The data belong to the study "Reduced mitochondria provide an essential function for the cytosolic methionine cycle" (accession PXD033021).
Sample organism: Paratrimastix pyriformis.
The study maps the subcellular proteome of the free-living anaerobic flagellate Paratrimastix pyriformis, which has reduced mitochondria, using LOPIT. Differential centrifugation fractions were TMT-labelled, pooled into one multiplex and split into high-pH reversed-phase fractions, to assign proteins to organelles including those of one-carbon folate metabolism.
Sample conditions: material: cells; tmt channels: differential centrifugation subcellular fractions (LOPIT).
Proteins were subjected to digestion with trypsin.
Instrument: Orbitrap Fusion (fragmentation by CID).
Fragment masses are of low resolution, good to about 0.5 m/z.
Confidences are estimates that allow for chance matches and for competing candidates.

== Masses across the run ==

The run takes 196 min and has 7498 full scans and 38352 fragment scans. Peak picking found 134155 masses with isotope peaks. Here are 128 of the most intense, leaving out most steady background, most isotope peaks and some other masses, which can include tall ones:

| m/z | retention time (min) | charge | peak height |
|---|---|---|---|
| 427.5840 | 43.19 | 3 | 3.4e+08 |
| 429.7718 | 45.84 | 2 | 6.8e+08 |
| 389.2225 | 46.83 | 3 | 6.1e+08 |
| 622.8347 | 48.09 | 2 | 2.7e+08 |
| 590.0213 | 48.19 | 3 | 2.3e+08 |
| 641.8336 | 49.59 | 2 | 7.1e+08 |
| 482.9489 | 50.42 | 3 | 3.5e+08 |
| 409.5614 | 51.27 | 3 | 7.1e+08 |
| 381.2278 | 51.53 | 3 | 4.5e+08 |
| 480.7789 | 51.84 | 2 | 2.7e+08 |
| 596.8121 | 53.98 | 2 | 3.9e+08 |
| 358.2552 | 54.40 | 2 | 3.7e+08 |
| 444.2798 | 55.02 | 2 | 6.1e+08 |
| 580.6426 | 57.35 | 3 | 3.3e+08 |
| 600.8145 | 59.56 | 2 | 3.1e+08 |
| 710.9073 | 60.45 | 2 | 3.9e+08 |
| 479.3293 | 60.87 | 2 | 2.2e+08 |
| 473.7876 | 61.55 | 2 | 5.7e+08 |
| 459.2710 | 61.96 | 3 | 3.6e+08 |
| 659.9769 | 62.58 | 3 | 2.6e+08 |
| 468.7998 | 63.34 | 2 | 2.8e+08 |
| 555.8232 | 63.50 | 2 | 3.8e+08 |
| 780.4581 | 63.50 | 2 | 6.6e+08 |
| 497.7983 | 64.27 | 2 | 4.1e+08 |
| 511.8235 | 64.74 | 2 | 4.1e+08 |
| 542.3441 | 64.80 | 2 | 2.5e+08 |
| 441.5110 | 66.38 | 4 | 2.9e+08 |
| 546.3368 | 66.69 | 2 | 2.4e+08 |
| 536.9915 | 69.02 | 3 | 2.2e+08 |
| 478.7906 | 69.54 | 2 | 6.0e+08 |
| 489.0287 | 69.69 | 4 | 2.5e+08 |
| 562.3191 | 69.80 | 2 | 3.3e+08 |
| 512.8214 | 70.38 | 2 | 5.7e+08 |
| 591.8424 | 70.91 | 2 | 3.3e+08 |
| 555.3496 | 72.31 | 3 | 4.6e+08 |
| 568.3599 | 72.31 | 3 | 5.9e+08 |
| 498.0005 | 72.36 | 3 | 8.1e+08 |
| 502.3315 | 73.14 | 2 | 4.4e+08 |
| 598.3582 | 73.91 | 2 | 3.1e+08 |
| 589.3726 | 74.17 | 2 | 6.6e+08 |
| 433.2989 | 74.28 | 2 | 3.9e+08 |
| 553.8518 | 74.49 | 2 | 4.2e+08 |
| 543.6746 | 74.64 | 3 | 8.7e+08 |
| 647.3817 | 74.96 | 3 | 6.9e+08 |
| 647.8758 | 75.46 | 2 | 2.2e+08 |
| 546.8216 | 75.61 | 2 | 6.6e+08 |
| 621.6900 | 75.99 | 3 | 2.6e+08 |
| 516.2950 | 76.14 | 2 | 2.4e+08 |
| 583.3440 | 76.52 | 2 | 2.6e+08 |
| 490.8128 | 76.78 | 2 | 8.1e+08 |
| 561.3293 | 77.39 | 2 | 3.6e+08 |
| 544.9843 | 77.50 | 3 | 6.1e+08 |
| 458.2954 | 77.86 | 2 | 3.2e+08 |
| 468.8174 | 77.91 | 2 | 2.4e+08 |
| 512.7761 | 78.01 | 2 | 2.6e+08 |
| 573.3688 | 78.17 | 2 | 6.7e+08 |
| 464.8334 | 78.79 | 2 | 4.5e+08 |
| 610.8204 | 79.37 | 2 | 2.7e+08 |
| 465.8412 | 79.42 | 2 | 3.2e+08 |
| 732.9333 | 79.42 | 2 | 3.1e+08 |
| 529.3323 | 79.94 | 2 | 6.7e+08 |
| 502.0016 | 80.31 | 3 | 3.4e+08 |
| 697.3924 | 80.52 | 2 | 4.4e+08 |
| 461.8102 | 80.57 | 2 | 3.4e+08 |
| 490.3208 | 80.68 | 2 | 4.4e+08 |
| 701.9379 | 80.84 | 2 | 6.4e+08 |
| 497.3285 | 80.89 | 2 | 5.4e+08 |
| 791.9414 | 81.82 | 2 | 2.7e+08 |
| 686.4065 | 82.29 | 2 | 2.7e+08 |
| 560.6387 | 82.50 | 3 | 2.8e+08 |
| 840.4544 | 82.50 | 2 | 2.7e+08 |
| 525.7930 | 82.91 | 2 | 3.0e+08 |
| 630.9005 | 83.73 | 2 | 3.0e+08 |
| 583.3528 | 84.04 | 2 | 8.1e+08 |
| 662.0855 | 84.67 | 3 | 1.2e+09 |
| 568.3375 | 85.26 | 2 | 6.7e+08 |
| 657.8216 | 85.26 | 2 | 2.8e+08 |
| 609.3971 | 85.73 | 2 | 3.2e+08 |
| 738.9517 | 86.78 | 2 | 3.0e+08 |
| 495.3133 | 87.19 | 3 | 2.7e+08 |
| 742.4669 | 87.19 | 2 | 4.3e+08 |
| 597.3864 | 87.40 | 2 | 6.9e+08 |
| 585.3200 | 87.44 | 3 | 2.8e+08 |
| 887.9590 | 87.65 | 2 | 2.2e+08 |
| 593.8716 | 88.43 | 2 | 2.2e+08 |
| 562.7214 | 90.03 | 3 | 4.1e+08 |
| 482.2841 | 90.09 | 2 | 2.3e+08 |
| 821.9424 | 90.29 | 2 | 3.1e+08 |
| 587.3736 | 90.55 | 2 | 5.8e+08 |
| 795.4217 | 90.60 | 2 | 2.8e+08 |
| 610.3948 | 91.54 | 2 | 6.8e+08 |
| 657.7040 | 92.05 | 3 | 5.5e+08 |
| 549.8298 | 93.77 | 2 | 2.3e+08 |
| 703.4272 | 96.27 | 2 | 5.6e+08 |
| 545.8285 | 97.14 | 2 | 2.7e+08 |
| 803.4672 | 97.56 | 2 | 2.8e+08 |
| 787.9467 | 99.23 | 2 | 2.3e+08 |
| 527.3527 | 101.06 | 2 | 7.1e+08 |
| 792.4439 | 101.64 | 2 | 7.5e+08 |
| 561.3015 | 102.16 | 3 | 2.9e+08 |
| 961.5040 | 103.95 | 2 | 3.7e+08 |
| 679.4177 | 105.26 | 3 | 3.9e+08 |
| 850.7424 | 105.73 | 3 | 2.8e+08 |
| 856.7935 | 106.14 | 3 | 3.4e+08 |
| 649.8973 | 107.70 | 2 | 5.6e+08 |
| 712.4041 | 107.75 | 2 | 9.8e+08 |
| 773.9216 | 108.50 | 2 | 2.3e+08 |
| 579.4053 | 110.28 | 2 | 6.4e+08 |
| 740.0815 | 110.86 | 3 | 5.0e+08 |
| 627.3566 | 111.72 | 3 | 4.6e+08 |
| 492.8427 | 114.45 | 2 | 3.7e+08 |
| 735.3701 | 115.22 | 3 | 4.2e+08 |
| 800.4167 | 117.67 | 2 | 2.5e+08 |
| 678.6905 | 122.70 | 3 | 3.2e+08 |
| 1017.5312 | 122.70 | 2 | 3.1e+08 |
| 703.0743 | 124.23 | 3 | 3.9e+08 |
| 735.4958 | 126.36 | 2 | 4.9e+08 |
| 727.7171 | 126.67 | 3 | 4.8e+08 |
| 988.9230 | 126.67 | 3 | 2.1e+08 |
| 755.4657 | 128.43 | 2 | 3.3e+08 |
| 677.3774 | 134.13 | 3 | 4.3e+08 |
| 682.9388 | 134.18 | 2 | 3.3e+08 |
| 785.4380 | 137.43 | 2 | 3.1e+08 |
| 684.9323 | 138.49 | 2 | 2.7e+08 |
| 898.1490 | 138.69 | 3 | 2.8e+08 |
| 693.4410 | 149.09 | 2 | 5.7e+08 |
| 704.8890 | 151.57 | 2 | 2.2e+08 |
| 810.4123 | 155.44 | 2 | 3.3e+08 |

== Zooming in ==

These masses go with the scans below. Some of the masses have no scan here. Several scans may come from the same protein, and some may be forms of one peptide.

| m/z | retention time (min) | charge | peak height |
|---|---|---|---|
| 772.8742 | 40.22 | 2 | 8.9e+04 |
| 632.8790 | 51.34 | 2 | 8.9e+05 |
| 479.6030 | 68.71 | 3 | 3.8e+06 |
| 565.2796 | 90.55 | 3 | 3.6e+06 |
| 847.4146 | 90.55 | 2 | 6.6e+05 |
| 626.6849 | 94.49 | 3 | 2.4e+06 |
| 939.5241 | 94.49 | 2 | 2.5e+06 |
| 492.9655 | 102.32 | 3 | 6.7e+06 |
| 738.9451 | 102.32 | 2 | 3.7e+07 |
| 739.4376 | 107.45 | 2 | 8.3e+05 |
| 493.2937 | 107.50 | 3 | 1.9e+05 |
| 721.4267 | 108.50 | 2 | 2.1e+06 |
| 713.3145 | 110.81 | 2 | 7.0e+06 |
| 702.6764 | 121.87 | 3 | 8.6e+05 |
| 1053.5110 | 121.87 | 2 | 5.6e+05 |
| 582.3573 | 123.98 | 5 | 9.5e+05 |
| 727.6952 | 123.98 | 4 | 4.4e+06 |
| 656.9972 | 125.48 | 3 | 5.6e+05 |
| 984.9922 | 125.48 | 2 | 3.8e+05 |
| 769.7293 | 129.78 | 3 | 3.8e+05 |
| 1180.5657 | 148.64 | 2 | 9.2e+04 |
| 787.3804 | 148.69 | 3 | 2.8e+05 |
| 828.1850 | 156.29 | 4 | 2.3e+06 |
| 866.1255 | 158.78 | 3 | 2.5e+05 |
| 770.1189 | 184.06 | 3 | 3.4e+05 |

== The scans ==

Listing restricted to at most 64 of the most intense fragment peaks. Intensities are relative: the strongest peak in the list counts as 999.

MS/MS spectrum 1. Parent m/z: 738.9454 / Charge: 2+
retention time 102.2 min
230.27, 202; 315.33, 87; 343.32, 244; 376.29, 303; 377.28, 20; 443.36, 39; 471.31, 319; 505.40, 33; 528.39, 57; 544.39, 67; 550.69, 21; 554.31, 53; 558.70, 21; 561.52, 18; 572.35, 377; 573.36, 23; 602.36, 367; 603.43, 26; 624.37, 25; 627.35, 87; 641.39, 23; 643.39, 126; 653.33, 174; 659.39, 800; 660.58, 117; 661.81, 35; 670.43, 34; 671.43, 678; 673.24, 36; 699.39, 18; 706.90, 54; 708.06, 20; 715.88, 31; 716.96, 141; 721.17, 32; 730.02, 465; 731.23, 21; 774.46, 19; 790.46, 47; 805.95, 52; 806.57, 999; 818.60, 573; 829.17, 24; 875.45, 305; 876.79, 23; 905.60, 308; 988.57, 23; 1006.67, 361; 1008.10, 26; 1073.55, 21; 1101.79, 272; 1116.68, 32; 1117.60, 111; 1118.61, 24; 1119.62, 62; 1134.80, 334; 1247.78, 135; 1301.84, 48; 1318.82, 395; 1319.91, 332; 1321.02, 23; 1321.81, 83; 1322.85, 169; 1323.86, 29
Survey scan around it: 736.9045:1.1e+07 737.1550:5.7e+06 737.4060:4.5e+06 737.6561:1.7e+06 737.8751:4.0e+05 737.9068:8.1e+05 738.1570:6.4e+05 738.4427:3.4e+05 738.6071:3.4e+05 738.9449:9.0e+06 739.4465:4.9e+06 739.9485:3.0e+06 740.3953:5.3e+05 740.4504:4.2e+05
Sequence: (tmt)-LQTVFGPEK(tmt)
Certainty: confident
Competing matches: none
Source protein: Dolichol-phosphate mannosyltransferase subunit 1 (PAPYR_4204, A0ABQ8UKS7)
Peak labels: 806.57: y5, 659.39: y4, 671.43: b4, 818.60: b5, 730.02: prec-H2O^2, 572.35: b3, 602.36: y3, 1006.67: y7, 1134.80: y8, 471.31: b2, 905.60: y6, 875.45: b6, 376.29: y1, 1101.79: b8, 343.32: b1, 653.33: b4-H2O, 643.39: a4, 660.58: y4+i, 1117.60: y8-NH3, 315.33: a1, 544.39: a3, 554.31: b3-H2O, 790.46: a5, 443.36: a2, 505.40: y2, 1116.68: y8-H2O, 603.43: y3+i, 1118.61: y8-NH3+i, 573.36: b3+i, 988.57: y7-H2O, 641.39: y4-H2O, 377.28: y1+i

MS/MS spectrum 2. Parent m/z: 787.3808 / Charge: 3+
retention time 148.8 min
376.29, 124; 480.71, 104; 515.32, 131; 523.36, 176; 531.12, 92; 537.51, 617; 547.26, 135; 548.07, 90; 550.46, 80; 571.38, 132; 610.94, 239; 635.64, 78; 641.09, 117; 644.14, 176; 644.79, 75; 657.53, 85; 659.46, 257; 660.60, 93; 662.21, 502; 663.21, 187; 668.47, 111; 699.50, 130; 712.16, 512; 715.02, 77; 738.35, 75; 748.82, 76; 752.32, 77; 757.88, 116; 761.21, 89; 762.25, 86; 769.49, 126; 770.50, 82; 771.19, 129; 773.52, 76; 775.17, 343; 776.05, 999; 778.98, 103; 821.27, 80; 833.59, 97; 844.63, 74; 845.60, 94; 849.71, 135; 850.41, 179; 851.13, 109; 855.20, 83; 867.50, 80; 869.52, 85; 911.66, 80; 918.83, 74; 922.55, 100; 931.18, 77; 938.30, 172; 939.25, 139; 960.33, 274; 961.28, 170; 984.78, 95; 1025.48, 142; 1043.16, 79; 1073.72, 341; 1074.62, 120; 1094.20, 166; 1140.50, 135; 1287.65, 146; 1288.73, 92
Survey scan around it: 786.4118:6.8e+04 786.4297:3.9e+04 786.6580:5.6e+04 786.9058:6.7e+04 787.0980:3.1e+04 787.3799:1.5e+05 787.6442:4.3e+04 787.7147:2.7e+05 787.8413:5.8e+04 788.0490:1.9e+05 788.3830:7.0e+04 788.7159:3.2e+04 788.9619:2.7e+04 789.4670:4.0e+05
Sequence: (tmt)-TVTQWDIFDSYLDDQER
Certainty: confident
Competing matches: none
Source protein: Tubulin gamma chain (PAPYR_7514, A0ABQ8UFI4)
Peak labels: 537.51: b7^2, 712.16: b10^2, 662.21: y5, 775.17: y6, 1073.72: b7, 960.33: b6, 659.46: b4, 610.94: b8^2, 663.21: y5+i, 850.41: b12^2, 644.14: y10^2 or y5-H2O, 938.30: y7, 961.28: b6+i, 1287.65: y10, 1025.48: y8, 1140.50: y9, 547.26: y4, 1074.62: b7+i, 668.47: b9^2, 845.60: b5, 660.60: b4+i, 1288.73: y10+i

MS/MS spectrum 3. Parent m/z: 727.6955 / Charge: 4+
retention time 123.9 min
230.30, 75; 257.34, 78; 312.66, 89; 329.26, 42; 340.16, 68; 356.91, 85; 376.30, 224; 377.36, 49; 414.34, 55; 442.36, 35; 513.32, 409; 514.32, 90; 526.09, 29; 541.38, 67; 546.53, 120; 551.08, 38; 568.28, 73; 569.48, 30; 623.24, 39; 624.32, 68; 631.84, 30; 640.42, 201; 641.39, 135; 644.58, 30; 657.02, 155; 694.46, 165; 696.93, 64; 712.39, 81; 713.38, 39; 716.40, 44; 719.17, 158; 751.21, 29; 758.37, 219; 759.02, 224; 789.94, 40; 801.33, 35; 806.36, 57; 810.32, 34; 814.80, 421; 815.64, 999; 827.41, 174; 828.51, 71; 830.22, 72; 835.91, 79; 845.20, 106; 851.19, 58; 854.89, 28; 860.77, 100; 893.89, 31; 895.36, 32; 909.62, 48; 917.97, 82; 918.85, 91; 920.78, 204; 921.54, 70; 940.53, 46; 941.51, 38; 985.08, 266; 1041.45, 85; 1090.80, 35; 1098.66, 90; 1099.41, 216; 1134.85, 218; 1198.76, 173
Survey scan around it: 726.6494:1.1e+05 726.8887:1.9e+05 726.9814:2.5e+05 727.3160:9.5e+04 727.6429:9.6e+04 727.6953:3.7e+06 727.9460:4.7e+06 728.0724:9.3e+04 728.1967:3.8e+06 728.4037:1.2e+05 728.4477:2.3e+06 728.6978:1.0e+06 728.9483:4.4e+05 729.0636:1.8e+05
Sequence: (tmt)-VIVVPVVRPVVELPNQLDAQHK(tmt)
Certainty: confident
Competing matches: none
Source protein: Eukaryotic translation initiation factor 4G (PAPYR_1561, A0ABQ8URW8)
Peak labels: 814.80: b13^2, 513.32: y2, 985.08: b16^2, 376.30: y1, 758.37: b12^2, 1134.85: y18^2, 920.78: b15^2, 640.42: b4, 827.41: y5, 694.46: b11^2 or y4-H2O, 641.39: y3, 546.53: b8^2, 845.20: b21^3, 860.77: y13^2 or y21^3, 514.32: y2+i, 1098.66: b18^2, 356.91: y4^2, 1041.45: b17^2, 712.39: y4, 257.34: y2^2, 828.51: y5+i, 624.32: y3-NH3, 541.38: b3, 696.93: y10^2, 377.36: y1+i, 940.53: y6, 329.26: b1, 713.38: y4+i, 442.36: b2, 644.58: b10^2

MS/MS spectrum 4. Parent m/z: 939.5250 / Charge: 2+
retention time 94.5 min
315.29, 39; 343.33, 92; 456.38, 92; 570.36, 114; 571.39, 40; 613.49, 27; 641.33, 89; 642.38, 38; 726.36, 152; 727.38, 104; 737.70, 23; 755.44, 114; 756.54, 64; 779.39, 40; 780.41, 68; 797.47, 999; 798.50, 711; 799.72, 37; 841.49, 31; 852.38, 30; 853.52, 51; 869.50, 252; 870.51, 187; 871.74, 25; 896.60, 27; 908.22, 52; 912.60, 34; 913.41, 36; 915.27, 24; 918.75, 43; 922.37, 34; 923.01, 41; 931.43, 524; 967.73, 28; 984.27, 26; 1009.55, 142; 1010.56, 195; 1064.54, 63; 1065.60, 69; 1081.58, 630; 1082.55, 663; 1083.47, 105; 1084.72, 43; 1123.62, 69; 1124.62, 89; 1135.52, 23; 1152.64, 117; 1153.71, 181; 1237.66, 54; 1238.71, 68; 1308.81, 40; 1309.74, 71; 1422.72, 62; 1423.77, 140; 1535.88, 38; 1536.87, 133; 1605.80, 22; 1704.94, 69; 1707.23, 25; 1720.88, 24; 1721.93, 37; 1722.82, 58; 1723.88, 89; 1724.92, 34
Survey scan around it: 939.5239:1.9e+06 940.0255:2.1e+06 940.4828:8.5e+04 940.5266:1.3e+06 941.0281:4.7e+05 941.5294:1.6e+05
Sequence: (tmt)-LLNANNPDAPQNIVR
Certainty: confident
Competing matches: none
Source protein: Tubulin gamma chain (PAPYR_7514, A0ABQ8UFI4)
Peak labels: 797.47: y7, 1081.58: b8, 931.43: prec-NH3^2, 869.50: b6, 726.36: y6, 1009.55: y9, 1152.64: b9, 570.36: b3, 755.44: b5, 343.33: b1, 456.38: b2, 641.33: b4, 1124.62: a9, 1123.62: y10, 780.41: y7-NH3, 756.54: b5+i, 1064.54: b8-NH3, 1422.72: y13, 1237.66: y11, 571.39: b3+i, 1308.81: y12, 315.29: a1, 1535.88: y14, 642.38: b4+i, 912.60: y8, 841.49: a6, 613.49: a4, 1135.52: b9-NH3

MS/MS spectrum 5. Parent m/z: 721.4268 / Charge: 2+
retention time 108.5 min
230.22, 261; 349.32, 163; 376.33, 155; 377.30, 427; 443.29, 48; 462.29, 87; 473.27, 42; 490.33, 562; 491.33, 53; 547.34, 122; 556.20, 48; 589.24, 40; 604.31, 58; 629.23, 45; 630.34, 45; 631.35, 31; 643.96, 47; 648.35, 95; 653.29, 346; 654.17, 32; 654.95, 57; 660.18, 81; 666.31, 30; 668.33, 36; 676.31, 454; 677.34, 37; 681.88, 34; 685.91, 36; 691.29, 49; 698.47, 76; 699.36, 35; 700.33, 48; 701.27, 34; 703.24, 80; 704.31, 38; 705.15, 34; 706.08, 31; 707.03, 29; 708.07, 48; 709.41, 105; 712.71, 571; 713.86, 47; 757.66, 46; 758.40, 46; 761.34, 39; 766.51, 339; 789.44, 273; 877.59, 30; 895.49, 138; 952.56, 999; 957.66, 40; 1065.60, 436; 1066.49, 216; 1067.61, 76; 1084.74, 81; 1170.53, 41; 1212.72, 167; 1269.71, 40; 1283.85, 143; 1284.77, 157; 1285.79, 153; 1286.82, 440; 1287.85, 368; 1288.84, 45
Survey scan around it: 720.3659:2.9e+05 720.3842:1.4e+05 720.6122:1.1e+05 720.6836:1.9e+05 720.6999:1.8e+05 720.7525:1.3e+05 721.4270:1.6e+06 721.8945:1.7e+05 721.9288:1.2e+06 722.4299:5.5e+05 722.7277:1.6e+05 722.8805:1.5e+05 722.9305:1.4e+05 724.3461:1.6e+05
Sequence: (tmt)-FIGELYNK(tmt)
Certainty: confident
Competing matches: none
Source protein: Eukaryotic translation initiation factor 4G (PAPYR_1561, A0ABQ8URW8)
Peak labels: 952.56: y6, 712.71: prec-H2O^2, 490.33: y2 or b2, 676.31: b4, 1065.60: y7, 377.30: b1, 653.29: y3, 766.51: y4, 789.44: b5, 349.32: a1, 376.33: y1, 895.49: y5, 547.34: b3, 648.35: a4, 462.29: a2, 677.34: b4+i, 654.17: y3+i, 877.59: y5-H2O

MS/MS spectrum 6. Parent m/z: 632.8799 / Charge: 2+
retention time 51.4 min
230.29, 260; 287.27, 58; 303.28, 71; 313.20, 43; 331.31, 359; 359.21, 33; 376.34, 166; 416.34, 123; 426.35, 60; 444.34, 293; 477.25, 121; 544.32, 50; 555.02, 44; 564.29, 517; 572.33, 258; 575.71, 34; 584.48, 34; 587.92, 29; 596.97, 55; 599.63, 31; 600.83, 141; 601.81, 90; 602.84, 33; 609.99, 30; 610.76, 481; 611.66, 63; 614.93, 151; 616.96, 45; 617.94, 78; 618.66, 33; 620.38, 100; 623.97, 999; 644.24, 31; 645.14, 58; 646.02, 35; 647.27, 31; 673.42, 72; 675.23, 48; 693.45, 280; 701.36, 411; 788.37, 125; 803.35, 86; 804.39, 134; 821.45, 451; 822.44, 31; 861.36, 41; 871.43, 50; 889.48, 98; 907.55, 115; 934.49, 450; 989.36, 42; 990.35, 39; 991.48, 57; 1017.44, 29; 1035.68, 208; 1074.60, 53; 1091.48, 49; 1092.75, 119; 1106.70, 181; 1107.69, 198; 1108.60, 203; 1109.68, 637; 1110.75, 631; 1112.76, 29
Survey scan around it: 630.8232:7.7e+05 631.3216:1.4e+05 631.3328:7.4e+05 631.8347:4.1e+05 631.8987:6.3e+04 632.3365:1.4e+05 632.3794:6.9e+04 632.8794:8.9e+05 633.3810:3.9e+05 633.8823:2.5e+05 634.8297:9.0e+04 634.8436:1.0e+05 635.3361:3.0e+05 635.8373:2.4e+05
Sequence: (tmt)-TIQESTK(tmt)
Certainty: confident
Competing matches: none
Source protein: Eukaryotic translation initiation factor 4G (PAPYR_1561, A0ABQ8URW8)
Peak labels: 623.97: prec-H2O^2, 564.29: y3, 821.45: y5, 934.49: y6, 701.36: b4, 331.31: b1, 444.34: b2, 693.45: y4, 572.33: b3, 376.34: y1, 804.39: y5-NH3, 788.37: b5, 416.34: a2, 477.25: y2, 889.48: b6, 803.35: y5-H2O, 673.42: a4, 303.28: a1, 426.35: b2-H2O, 871.43: b6-H2O, 544.32: a3, 359.21: y1-NH3, 822.44: y5+i

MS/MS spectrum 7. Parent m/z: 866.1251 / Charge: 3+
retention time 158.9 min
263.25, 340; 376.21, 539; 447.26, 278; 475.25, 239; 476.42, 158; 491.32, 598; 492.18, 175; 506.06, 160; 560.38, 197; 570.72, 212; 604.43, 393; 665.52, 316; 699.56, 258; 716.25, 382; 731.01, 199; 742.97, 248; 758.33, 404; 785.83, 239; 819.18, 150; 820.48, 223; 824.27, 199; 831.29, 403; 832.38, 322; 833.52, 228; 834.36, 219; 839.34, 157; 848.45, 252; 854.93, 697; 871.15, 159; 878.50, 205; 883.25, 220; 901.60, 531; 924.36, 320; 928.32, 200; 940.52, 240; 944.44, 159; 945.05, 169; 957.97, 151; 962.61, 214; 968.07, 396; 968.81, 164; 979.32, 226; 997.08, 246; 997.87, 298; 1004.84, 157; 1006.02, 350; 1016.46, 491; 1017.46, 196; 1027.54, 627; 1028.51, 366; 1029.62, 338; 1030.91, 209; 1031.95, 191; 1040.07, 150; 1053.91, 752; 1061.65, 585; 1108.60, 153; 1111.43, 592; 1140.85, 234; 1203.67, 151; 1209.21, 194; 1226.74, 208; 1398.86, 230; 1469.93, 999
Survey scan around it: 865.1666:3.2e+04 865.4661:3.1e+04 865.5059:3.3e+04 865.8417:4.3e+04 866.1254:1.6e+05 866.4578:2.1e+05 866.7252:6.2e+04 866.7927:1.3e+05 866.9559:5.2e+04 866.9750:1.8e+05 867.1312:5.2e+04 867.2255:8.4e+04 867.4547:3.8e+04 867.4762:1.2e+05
Sequence: (tmt)-GQEDVLGVLM(ox)NSEFDLIDK(tmt)
Certainty: confident
Competing matches: none
Source protein: Eukaryotic translation initiation factor 4G (PAPYR_1561, A0ABQ8URW8)
Peak labels: 1053.91: b17^2, 1027.54: b8, 491.32: y2, 1111.43: b18^2, 376.21: y1, 758.33: b5, 604.43: y3, 1028.51: b8+i, 997.08: b16^2, 940.52: b15^2, 785.83: y11^2, 883.25: b14^2, 570.72: b9^2, 928.32: b7, 492.18: y2+i, 1108.60: y7

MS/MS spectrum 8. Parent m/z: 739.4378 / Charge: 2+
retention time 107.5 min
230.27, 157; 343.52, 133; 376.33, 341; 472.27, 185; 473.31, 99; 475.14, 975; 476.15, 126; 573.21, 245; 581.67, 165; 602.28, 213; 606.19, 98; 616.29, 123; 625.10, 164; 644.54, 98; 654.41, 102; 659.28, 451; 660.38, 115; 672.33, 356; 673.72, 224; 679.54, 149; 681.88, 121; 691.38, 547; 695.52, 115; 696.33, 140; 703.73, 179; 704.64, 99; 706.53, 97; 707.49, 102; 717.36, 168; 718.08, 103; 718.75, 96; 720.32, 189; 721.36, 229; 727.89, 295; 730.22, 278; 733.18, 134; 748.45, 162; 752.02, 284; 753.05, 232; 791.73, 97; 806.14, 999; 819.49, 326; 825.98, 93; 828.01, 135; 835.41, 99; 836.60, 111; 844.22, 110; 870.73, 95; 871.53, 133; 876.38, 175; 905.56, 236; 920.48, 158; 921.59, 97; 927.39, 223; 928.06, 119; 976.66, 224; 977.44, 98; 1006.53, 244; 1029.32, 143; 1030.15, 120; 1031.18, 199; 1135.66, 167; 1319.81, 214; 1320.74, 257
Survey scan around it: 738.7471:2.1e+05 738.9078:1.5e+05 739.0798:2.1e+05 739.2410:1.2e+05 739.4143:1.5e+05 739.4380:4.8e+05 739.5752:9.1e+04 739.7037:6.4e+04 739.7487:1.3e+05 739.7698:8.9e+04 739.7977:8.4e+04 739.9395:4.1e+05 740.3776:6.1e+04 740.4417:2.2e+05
Against scan 1, this peptide measures about 0.98 Da heavier. The peaks in common include that scan's y1, y3, y4, y5, y6 and y7.
Sequence: (tmt)-LQ(deam)TVFGPEK(tmt)
Certainty: confident
Competing matches: none
Source protein: Dolichol-phosphate mannosyltransferase subunit 1 (PAPYR_4204, A0ABQ8UKS7)
Peak labels: 806.14: y5, 659.28: y4, 672.33: b4, 376.33: y1, 819.49: b5, 573.21: b3, 1006.53: y7, 905.56: y6, 602.28: y3, 472.27: b2, 876.38: b6, 1135.66: y8, 660.38: y4+i, 654.41: b4-H2O

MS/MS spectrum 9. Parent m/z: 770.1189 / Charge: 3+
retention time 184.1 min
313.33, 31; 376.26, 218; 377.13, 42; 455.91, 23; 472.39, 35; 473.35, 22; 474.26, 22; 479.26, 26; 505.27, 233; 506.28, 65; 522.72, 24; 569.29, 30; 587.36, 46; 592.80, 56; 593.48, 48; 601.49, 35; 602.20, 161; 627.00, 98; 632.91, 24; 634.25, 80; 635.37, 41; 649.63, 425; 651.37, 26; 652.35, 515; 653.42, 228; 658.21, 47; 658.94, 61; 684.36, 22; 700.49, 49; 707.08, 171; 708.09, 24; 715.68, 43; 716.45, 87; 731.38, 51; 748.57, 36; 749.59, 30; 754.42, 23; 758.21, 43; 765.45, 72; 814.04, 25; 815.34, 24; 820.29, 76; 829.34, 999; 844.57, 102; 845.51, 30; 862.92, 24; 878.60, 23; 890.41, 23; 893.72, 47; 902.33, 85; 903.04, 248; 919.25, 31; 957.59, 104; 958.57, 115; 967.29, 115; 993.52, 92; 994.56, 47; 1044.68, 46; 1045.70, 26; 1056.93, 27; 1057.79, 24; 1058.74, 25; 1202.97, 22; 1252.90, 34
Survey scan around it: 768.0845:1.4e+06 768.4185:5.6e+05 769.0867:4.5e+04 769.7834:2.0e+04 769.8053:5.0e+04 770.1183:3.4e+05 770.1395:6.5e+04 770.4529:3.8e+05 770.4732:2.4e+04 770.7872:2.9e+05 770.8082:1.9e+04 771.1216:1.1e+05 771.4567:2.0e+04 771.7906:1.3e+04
Sequence: (tmt)-ITSAEILSGTIDLIFEK(tmt)
Certainty: confident
Competing matches: none
Source protein: Eukaryotic translation initiation factor 4G (PAPYR_1561, A0ABQ8URW8)
Peak labels: 829.34: b14^2, 652.35: y3, 649.63: b11-H2O^2, 505.27: y2, 653.42: y3+i, 376.26: y1, 707.08: b12-H2O^2, 602.20: b4 or b10^2, 967.29: b16^2, 957.59: b7, 844.57: b6, 993.52: y6, 902.33: b15^2, 765.45: y4, 506.28: y2+i, 731.38: b5, 994.56: y6+i, 1044.68: b8, 377.13: y1+i, 845.51: b6+i, 1045.70: b8+i, 632.91: y9^2, 878.60: y5

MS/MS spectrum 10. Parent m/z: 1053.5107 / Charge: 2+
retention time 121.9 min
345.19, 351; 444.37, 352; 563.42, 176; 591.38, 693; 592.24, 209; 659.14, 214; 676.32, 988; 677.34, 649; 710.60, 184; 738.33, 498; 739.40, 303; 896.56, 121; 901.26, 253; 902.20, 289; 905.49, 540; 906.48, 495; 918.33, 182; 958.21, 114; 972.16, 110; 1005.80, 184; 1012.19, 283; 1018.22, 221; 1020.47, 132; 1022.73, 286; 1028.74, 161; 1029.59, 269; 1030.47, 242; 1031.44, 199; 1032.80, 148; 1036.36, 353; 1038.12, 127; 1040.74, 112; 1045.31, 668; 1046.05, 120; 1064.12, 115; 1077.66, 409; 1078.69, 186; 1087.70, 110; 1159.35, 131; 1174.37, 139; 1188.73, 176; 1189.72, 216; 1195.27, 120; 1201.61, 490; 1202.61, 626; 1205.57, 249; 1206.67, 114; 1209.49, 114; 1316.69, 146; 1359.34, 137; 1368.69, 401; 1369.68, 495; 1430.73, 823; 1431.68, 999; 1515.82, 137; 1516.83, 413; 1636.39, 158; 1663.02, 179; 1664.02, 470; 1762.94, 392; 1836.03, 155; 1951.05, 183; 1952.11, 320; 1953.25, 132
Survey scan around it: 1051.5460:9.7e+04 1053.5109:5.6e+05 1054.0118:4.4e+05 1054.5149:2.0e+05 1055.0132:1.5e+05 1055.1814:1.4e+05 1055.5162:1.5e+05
Sequence: (tmt)-DVFFYQGDNDQYIPR
Certainty: confident
Competing matches: none
Source protein: Tubulin gamma chain (PAPYR_7514, A0ABQ8UFI4)
Peak labels: 676.32: y5, 1430.73: b10, 591.38: b3, 905.49: y7, 738.33: b4, 1201.61: b8, 1077.66: y9, 1368.69: y11, 444.37: b2, 345.19: b1, 739.40: b4+i, 1029.59: b6, 1205.57: y10, 592.24: b3+i, 1078.69: y9+i, 563.42: a3, 1515.82: y12, 1020.47: y8, 1206.67: y10+i

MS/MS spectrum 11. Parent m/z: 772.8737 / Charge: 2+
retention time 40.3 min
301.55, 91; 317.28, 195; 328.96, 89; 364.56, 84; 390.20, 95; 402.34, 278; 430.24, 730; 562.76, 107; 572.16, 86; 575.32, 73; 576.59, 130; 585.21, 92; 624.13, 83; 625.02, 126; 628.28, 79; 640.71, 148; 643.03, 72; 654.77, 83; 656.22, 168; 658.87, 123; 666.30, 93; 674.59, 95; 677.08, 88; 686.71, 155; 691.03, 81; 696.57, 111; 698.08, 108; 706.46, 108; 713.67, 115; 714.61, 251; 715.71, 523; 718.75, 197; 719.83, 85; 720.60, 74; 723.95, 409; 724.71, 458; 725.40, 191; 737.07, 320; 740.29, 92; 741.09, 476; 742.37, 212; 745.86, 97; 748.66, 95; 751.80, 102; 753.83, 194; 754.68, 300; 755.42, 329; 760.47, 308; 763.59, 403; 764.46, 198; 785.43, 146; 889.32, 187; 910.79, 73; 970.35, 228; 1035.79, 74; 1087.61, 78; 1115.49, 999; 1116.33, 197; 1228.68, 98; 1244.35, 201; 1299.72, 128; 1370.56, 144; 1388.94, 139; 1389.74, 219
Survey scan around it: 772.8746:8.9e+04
Sequence: (tmt)-AEPEEGQEEAAR
Certainty: confident
Competing matches: none
Source protein: Tubulin gamma chain (PAPYR_7514, A0ABQ8UFI4)
Peak labels: 1115.49: y10, 430.24: b2, 763.59: prec-H2O^2, 760.47: y7, 402.34: a2, 970.35: b7, 742.37: y7-H2O, 1244.35: y11, 1116.33: y10+i, 317.28: y3, 889.32: y8, 656.22: b4, 785.43: b5, 1370.56: b11, 1299.72: b10, 1228.68: b9, 628.28: a4, 575.32: y5

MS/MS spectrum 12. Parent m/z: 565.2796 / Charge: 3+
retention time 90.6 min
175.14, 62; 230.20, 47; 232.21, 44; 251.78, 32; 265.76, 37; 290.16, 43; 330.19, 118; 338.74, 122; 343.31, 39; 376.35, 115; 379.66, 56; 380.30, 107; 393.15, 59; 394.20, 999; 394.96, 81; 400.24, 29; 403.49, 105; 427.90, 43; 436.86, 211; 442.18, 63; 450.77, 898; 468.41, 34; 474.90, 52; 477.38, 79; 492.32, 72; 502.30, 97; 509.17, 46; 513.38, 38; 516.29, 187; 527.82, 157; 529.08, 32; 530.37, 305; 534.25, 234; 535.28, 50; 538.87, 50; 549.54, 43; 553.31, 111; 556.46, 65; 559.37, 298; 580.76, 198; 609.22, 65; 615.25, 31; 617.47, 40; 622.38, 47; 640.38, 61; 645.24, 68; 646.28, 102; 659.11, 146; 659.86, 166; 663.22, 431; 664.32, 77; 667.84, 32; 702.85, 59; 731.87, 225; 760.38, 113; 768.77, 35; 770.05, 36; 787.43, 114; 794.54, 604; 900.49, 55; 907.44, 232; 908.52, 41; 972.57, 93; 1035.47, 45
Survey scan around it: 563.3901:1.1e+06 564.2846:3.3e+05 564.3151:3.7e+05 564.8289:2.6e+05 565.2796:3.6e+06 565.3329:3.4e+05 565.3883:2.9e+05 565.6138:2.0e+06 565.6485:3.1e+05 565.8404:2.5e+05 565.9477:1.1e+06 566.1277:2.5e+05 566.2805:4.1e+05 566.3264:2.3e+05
Sequence: (tmt)-YHEQLMEMIDR
Certainty: confident
Competing matches: none
Source protein: Tubulin gamma chain (PAPYR_7514, A0ABQ8UFI4)
Peak labels: 394.20: b4^2, 450.77: b5^2, 794.54: y6, 663.22: y5, 530.37: b2, 559.37: prec-H2O^3, 534.25: y4, 907.44: y7, 580.76: b7^2, 516.29: b6^2 or y4-H2O, 659.11: b3, 330.19: b3^2, 787.43: b4, 760.38: b10^2, 403.49: y3, 646.28: b8^2 or y5-NH3, 502.30: a2, 664.32: y5+i, 175.14: y1, 702.85: b9^2, 393.15: b1, 900.49: b5, 535.28: y4+i, 1035.47: y8, 290.16: y2, 908.52: y7+i, 265.76: b2^2

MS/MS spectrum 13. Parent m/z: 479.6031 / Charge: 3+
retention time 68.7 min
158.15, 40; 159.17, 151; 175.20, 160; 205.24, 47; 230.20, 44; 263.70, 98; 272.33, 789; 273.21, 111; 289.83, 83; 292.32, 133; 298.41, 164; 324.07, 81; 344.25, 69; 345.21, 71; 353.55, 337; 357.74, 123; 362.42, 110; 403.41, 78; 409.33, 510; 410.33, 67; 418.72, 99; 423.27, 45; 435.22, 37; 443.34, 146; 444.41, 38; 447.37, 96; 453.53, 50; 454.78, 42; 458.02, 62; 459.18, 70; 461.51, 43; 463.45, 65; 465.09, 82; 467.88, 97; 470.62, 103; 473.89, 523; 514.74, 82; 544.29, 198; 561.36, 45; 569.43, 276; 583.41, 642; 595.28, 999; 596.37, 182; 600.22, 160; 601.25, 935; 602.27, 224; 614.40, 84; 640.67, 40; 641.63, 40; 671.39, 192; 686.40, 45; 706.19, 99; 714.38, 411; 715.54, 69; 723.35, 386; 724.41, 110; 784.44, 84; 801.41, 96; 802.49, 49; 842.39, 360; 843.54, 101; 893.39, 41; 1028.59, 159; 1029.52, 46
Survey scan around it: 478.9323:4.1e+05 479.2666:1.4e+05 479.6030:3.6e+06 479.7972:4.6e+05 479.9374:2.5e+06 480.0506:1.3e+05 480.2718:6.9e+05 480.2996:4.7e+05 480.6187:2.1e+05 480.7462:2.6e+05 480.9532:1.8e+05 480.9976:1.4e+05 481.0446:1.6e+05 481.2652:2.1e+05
Sequence: (tmt)-NVTGLQWHPR
Certainty: confident
Competing matches: none
Source protein: Tubulin gamma chain (PAPYR_7514, A0ABQ8UFI4)
Peak labels: 595.28: y4, 601.25: b4, 272.33: y2, 583.41: b8^2, 473.89: prec-H2O^3, 409.33: y3, 714.38: b5, 723.35: y5, 842.39: b6, 602.27: b4+i, 544.29: b3, 596.37: y4+i, 175.20: y1, 1028.59: b7, 159.17: immonium W, 443.34: b2, 357.74: b5^2, 724.41: y5+i, 362.42: y5^2, 843.54: b6+i, 418.72: y6^2, 447.37: y7^2, 514.74: b7^2, 344.25: b1, 715.54: b5+i, 410.33: y3+i, 205.24: y3^2, 1029.52: b7+i, 893.39: y7, 158.15: y1-NH3, 444.41: b2+i

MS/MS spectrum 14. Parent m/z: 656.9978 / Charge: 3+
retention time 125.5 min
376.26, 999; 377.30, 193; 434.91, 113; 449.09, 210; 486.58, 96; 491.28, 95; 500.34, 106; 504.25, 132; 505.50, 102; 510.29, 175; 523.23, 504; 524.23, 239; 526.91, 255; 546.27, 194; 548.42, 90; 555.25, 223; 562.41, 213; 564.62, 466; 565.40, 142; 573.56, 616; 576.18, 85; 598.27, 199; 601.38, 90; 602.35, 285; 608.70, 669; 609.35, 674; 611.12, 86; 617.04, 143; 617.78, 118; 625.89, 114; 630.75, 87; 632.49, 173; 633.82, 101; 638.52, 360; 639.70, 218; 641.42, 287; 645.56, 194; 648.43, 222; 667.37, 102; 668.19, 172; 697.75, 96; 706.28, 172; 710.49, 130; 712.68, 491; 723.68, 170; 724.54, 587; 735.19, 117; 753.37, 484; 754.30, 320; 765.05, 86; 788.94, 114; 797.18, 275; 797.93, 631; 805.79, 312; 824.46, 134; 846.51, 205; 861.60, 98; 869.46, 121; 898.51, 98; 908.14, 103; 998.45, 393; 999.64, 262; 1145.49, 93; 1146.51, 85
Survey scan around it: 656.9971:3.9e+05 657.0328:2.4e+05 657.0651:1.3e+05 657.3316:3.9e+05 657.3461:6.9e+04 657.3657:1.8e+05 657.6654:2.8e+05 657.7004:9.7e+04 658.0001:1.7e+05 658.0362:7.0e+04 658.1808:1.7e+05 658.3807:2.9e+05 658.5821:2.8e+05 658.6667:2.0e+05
Sequence: (tmt)-QNSFYEFADDFK(tmt)
Certainty: confident
Competing matches: none
Source protein: Tubulin gamma chain (PAPYR_7514, A0ABQ8UFI4)
Peak labels: 376.26: y1, 608.70: b8^2, 573.56: b7^2, 523.23: y2, 753.37: y4, 998.45: b6, 638.52: y3, 999.64: b6+i, 524.23: y2+i, 377.30: y1+i, 632.49: y8^2, 706.28: b4 or y9^2, 824.46: y5, 869.46: b5, 486.58: y6^2, 1145.49: b7, 1146.51: b7+i

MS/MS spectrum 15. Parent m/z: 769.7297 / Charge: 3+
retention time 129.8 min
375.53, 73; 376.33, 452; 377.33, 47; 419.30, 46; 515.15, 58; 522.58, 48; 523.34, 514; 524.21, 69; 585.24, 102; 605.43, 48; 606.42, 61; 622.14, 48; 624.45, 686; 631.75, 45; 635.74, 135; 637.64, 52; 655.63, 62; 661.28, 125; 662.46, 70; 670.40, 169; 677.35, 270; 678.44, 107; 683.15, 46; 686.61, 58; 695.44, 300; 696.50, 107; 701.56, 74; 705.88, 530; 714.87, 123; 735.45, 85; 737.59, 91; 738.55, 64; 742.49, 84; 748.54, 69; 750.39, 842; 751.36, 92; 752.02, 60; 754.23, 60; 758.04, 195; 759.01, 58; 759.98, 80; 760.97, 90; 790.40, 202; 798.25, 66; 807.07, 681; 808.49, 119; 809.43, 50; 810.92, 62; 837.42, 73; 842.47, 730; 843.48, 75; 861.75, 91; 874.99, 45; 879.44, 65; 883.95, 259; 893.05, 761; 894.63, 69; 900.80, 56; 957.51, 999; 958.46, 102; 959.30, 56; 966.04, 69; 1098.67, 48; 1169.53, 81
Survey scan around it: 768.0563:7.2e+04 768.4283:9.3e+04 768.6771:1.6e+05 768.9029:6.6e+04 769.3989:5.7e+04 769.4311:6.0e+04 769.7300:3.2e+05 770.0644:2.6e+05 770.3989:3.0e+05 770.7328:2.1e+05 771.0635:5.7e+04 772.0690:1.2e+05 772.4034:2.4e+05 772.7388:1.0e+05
Sequence: (tmt)-EYM(ox)ENWATSAALATFK(tmt)
Certainty: confident
Competing matches: none
Source protein: Eukaryotic translation initiation factor 4G (PAPYR_1561, A0ABQ8URW8)
Peak labels: 957.51: b15-H2O^2, 750.39: b11^2, 893.05: b14^2, 842.47: b13^2, 624.45: y3, 807.07: b12^2, 705.88: b10-H2O^2, 523.34: y2, 376.33: y1, 695.44: y4, 677.35: y4-H2O, 883.95: b14-H2O^2, 670.40: b9-H2O^2, 635.74: b8^2, 714.87: b10^2, 808.49: y5, 696.50: y4+i, 585.24: b7^2, 1169.53: b7, 524.21: y2+i, 606.42: y3-H2O, 809.43: y5+i, 605.43: y10^2, 377.33: y1+i

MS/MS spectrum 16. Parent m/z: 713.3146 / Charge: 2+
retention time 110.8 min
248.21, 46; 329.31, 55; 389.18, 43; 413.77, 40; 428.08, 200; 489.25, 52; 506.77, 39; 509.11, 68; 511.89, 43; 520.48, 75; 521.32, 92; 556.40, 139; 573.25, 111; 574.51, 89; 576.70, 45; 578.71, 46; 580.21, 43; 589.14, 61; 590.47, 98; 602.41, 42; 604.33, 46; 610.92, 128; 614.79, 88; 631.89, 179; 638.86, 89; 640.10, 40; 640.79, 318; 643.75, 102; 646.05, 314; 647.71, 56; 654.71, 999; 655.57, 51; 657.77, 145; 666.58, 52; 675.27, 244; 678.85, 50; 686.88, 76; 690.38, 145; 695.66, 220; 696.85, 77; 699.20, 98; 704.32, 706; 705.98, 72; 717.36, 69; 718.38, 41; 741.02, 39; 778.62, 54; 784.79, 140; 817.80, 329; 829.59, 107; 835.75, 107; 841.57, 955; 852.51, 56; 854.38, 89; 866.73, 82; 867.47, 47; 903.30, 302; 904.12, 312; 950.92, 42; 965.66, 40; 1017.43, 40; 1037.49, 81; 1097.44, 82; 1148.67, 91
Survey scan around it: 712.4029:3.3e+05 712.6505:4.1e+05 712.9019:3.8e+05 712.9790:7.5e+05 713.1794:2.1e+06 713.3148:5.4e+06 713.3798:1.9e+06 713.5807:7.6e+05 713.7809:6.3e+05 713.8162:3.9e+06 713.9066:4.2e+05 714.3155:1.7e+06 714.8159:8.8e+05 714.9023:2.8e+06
Sequence: no confident match

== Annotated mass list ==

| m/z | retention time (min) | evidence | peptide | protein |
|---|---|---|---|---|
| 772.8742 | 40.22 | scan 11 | (tmt)-AEPEEGQEEAAR | Tubulin gamma chain (A0ABQ8UFI4) |
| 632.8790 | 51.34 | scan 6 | (tmt)-TIQESTK(tmt) | Eukaryotic translation initiation factor 4G (A0ABQ8URW8) |
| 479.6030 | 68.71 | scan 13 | (tmt)-NVTGLQWHPR | Tubulin gamma chain (A0ABQ8UFI4) |
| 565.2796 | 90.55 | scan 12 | (tmt)-YHEQLMEMIDR | Tubulin gamma chain (A0ABQ8UFI4) |
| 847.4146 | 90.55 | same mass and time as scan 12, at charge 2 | (tmt)-YHEQLMEMIDR | Tubulin gamma chain (A0ABQ8UFI4) |
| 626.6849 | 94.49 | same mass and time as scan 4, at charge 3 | (tmt)-LLNANNPDAPQNIVR | Tubulin gamma chain (A0ABQ8UFI4) |
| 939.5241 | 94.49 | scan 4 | (tmt)-LLNANNPDAPQNIVR | Tubulin gamma chain (A0ABQ8UFI4) |
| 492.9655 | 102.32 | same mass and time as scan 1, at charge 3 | (tmt)-LQTVFGPEK(tmt) | Dolichol-phosphate mannosyltransferase subunit 1 (A0ABQ8UKS7) |
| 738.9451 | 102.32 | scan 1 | (tmt)-LQTVFGPEK(tmt) | Dolichol-phosphate mannosyltransferase subunit 1 (A0ABQ8UKS7) |
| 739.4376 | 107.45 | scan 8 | (tmt)-LQ(deam)TVFGPEK(tmt) | Dolichol-phosphate mannosyltransferase subunit 1 (A0ABQ8UKS7) |
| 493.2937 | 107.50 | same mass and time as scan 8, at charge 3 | (tmt)-LQ(deam)TVFGPEK(tmt) | Dolichol-phosphate mannosyltransferase subunit 1 (A0ABQ8UKS7) |
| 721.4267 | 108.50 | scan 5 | (tmt)-FIGELYNK(tmt) | Eukaryotic translation initiation factor 4G (A0ABQ8URW8) |
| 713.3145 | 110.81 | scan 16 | no label | - |
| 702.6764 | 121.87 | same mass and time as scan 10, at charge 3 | (tmt)-DVFFYQGDNDQYIPR | Tubulin gamma chain (A0ABQ8UFI4) |
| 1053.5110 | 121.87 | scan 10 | (tmt)-DVFFYQGDNDQYIPR | Tubulin gamma chain (A0ABQ8UFI4) |
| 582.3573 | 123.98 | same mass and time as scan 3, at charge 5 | (tmt)-VIVVPVVRPVVELPNQLDAQHK(tmt) | Eukaryotic translation initiation factor 4G (A0ABQ8URW8) |
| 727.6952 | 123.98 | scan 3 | (tmt)-VIVVPVVRPVVELPNQLDAQHK(tmt) | Eukaryotic translation initiation factor 4G (A0ABQ8URW8) |
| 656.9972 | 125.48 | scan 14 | (tmt)-QNSFYEFADDFK(tmt) | Tubulin gamma chain (A0ABQ8UFI4) |
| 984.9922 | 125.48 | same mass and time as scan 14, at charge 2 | (tmt)-QNSFYEFADDFK(tmt) | Tubulin gamma chain (A0ABQ8UFI4) |
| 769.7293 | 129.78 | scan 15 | (tmt)-EYM(ox)ENWATSAALATFK(tmt) | Eukaryotic translation initiation factor 4G (A0ABQ8URW8) |
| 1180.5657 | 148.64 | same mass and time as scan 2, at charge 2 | (tmt)-TVTQWDIFDSYLDDQER | Tubulin gamma chain (A0ABQ8UFI4) |
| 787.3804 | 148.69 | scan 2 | (tmt)-TVTQWDIFDSYLDDQER | Tubulin gamma chain (A0ABQ8UFI4) |
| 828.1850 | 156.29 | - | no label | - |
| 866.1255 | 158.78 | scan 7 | (tmt)-GQEDVLGVLM(ox)NSEFDLIDK(tmt) | Eukaryotic translation initiation factor 4G (A0ABQ8URW8) |
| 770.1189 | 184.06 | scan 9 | (tmt)-ITSAEILSGTIDLIFEK(tmt) | Eukaryotic translation initiation factor 4G (A0ABQ8URW8) |

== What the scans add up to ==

- Scans 2, 4, 10, 11, 12, 13 and 14: 7 peptides of Tubulin gamma chain (PAPYR_7514, A0ABQ8UFI4). These scans cover residues 49-63, 114-124, 536-550, 667-683, 724-735, 755-766 and 800-809 of its 1318 residues.
- Scans 3, 5, 6, 7, 9 and 15: 6 peptides of Eukaryotic translation initiation factor 4G (PAPYR_1561, A0ABQ8URW8). These scans cover residues 338-359, 402-418, 533-540, 709-715, 987-1002 and 1130-1148 of its 1333 residues.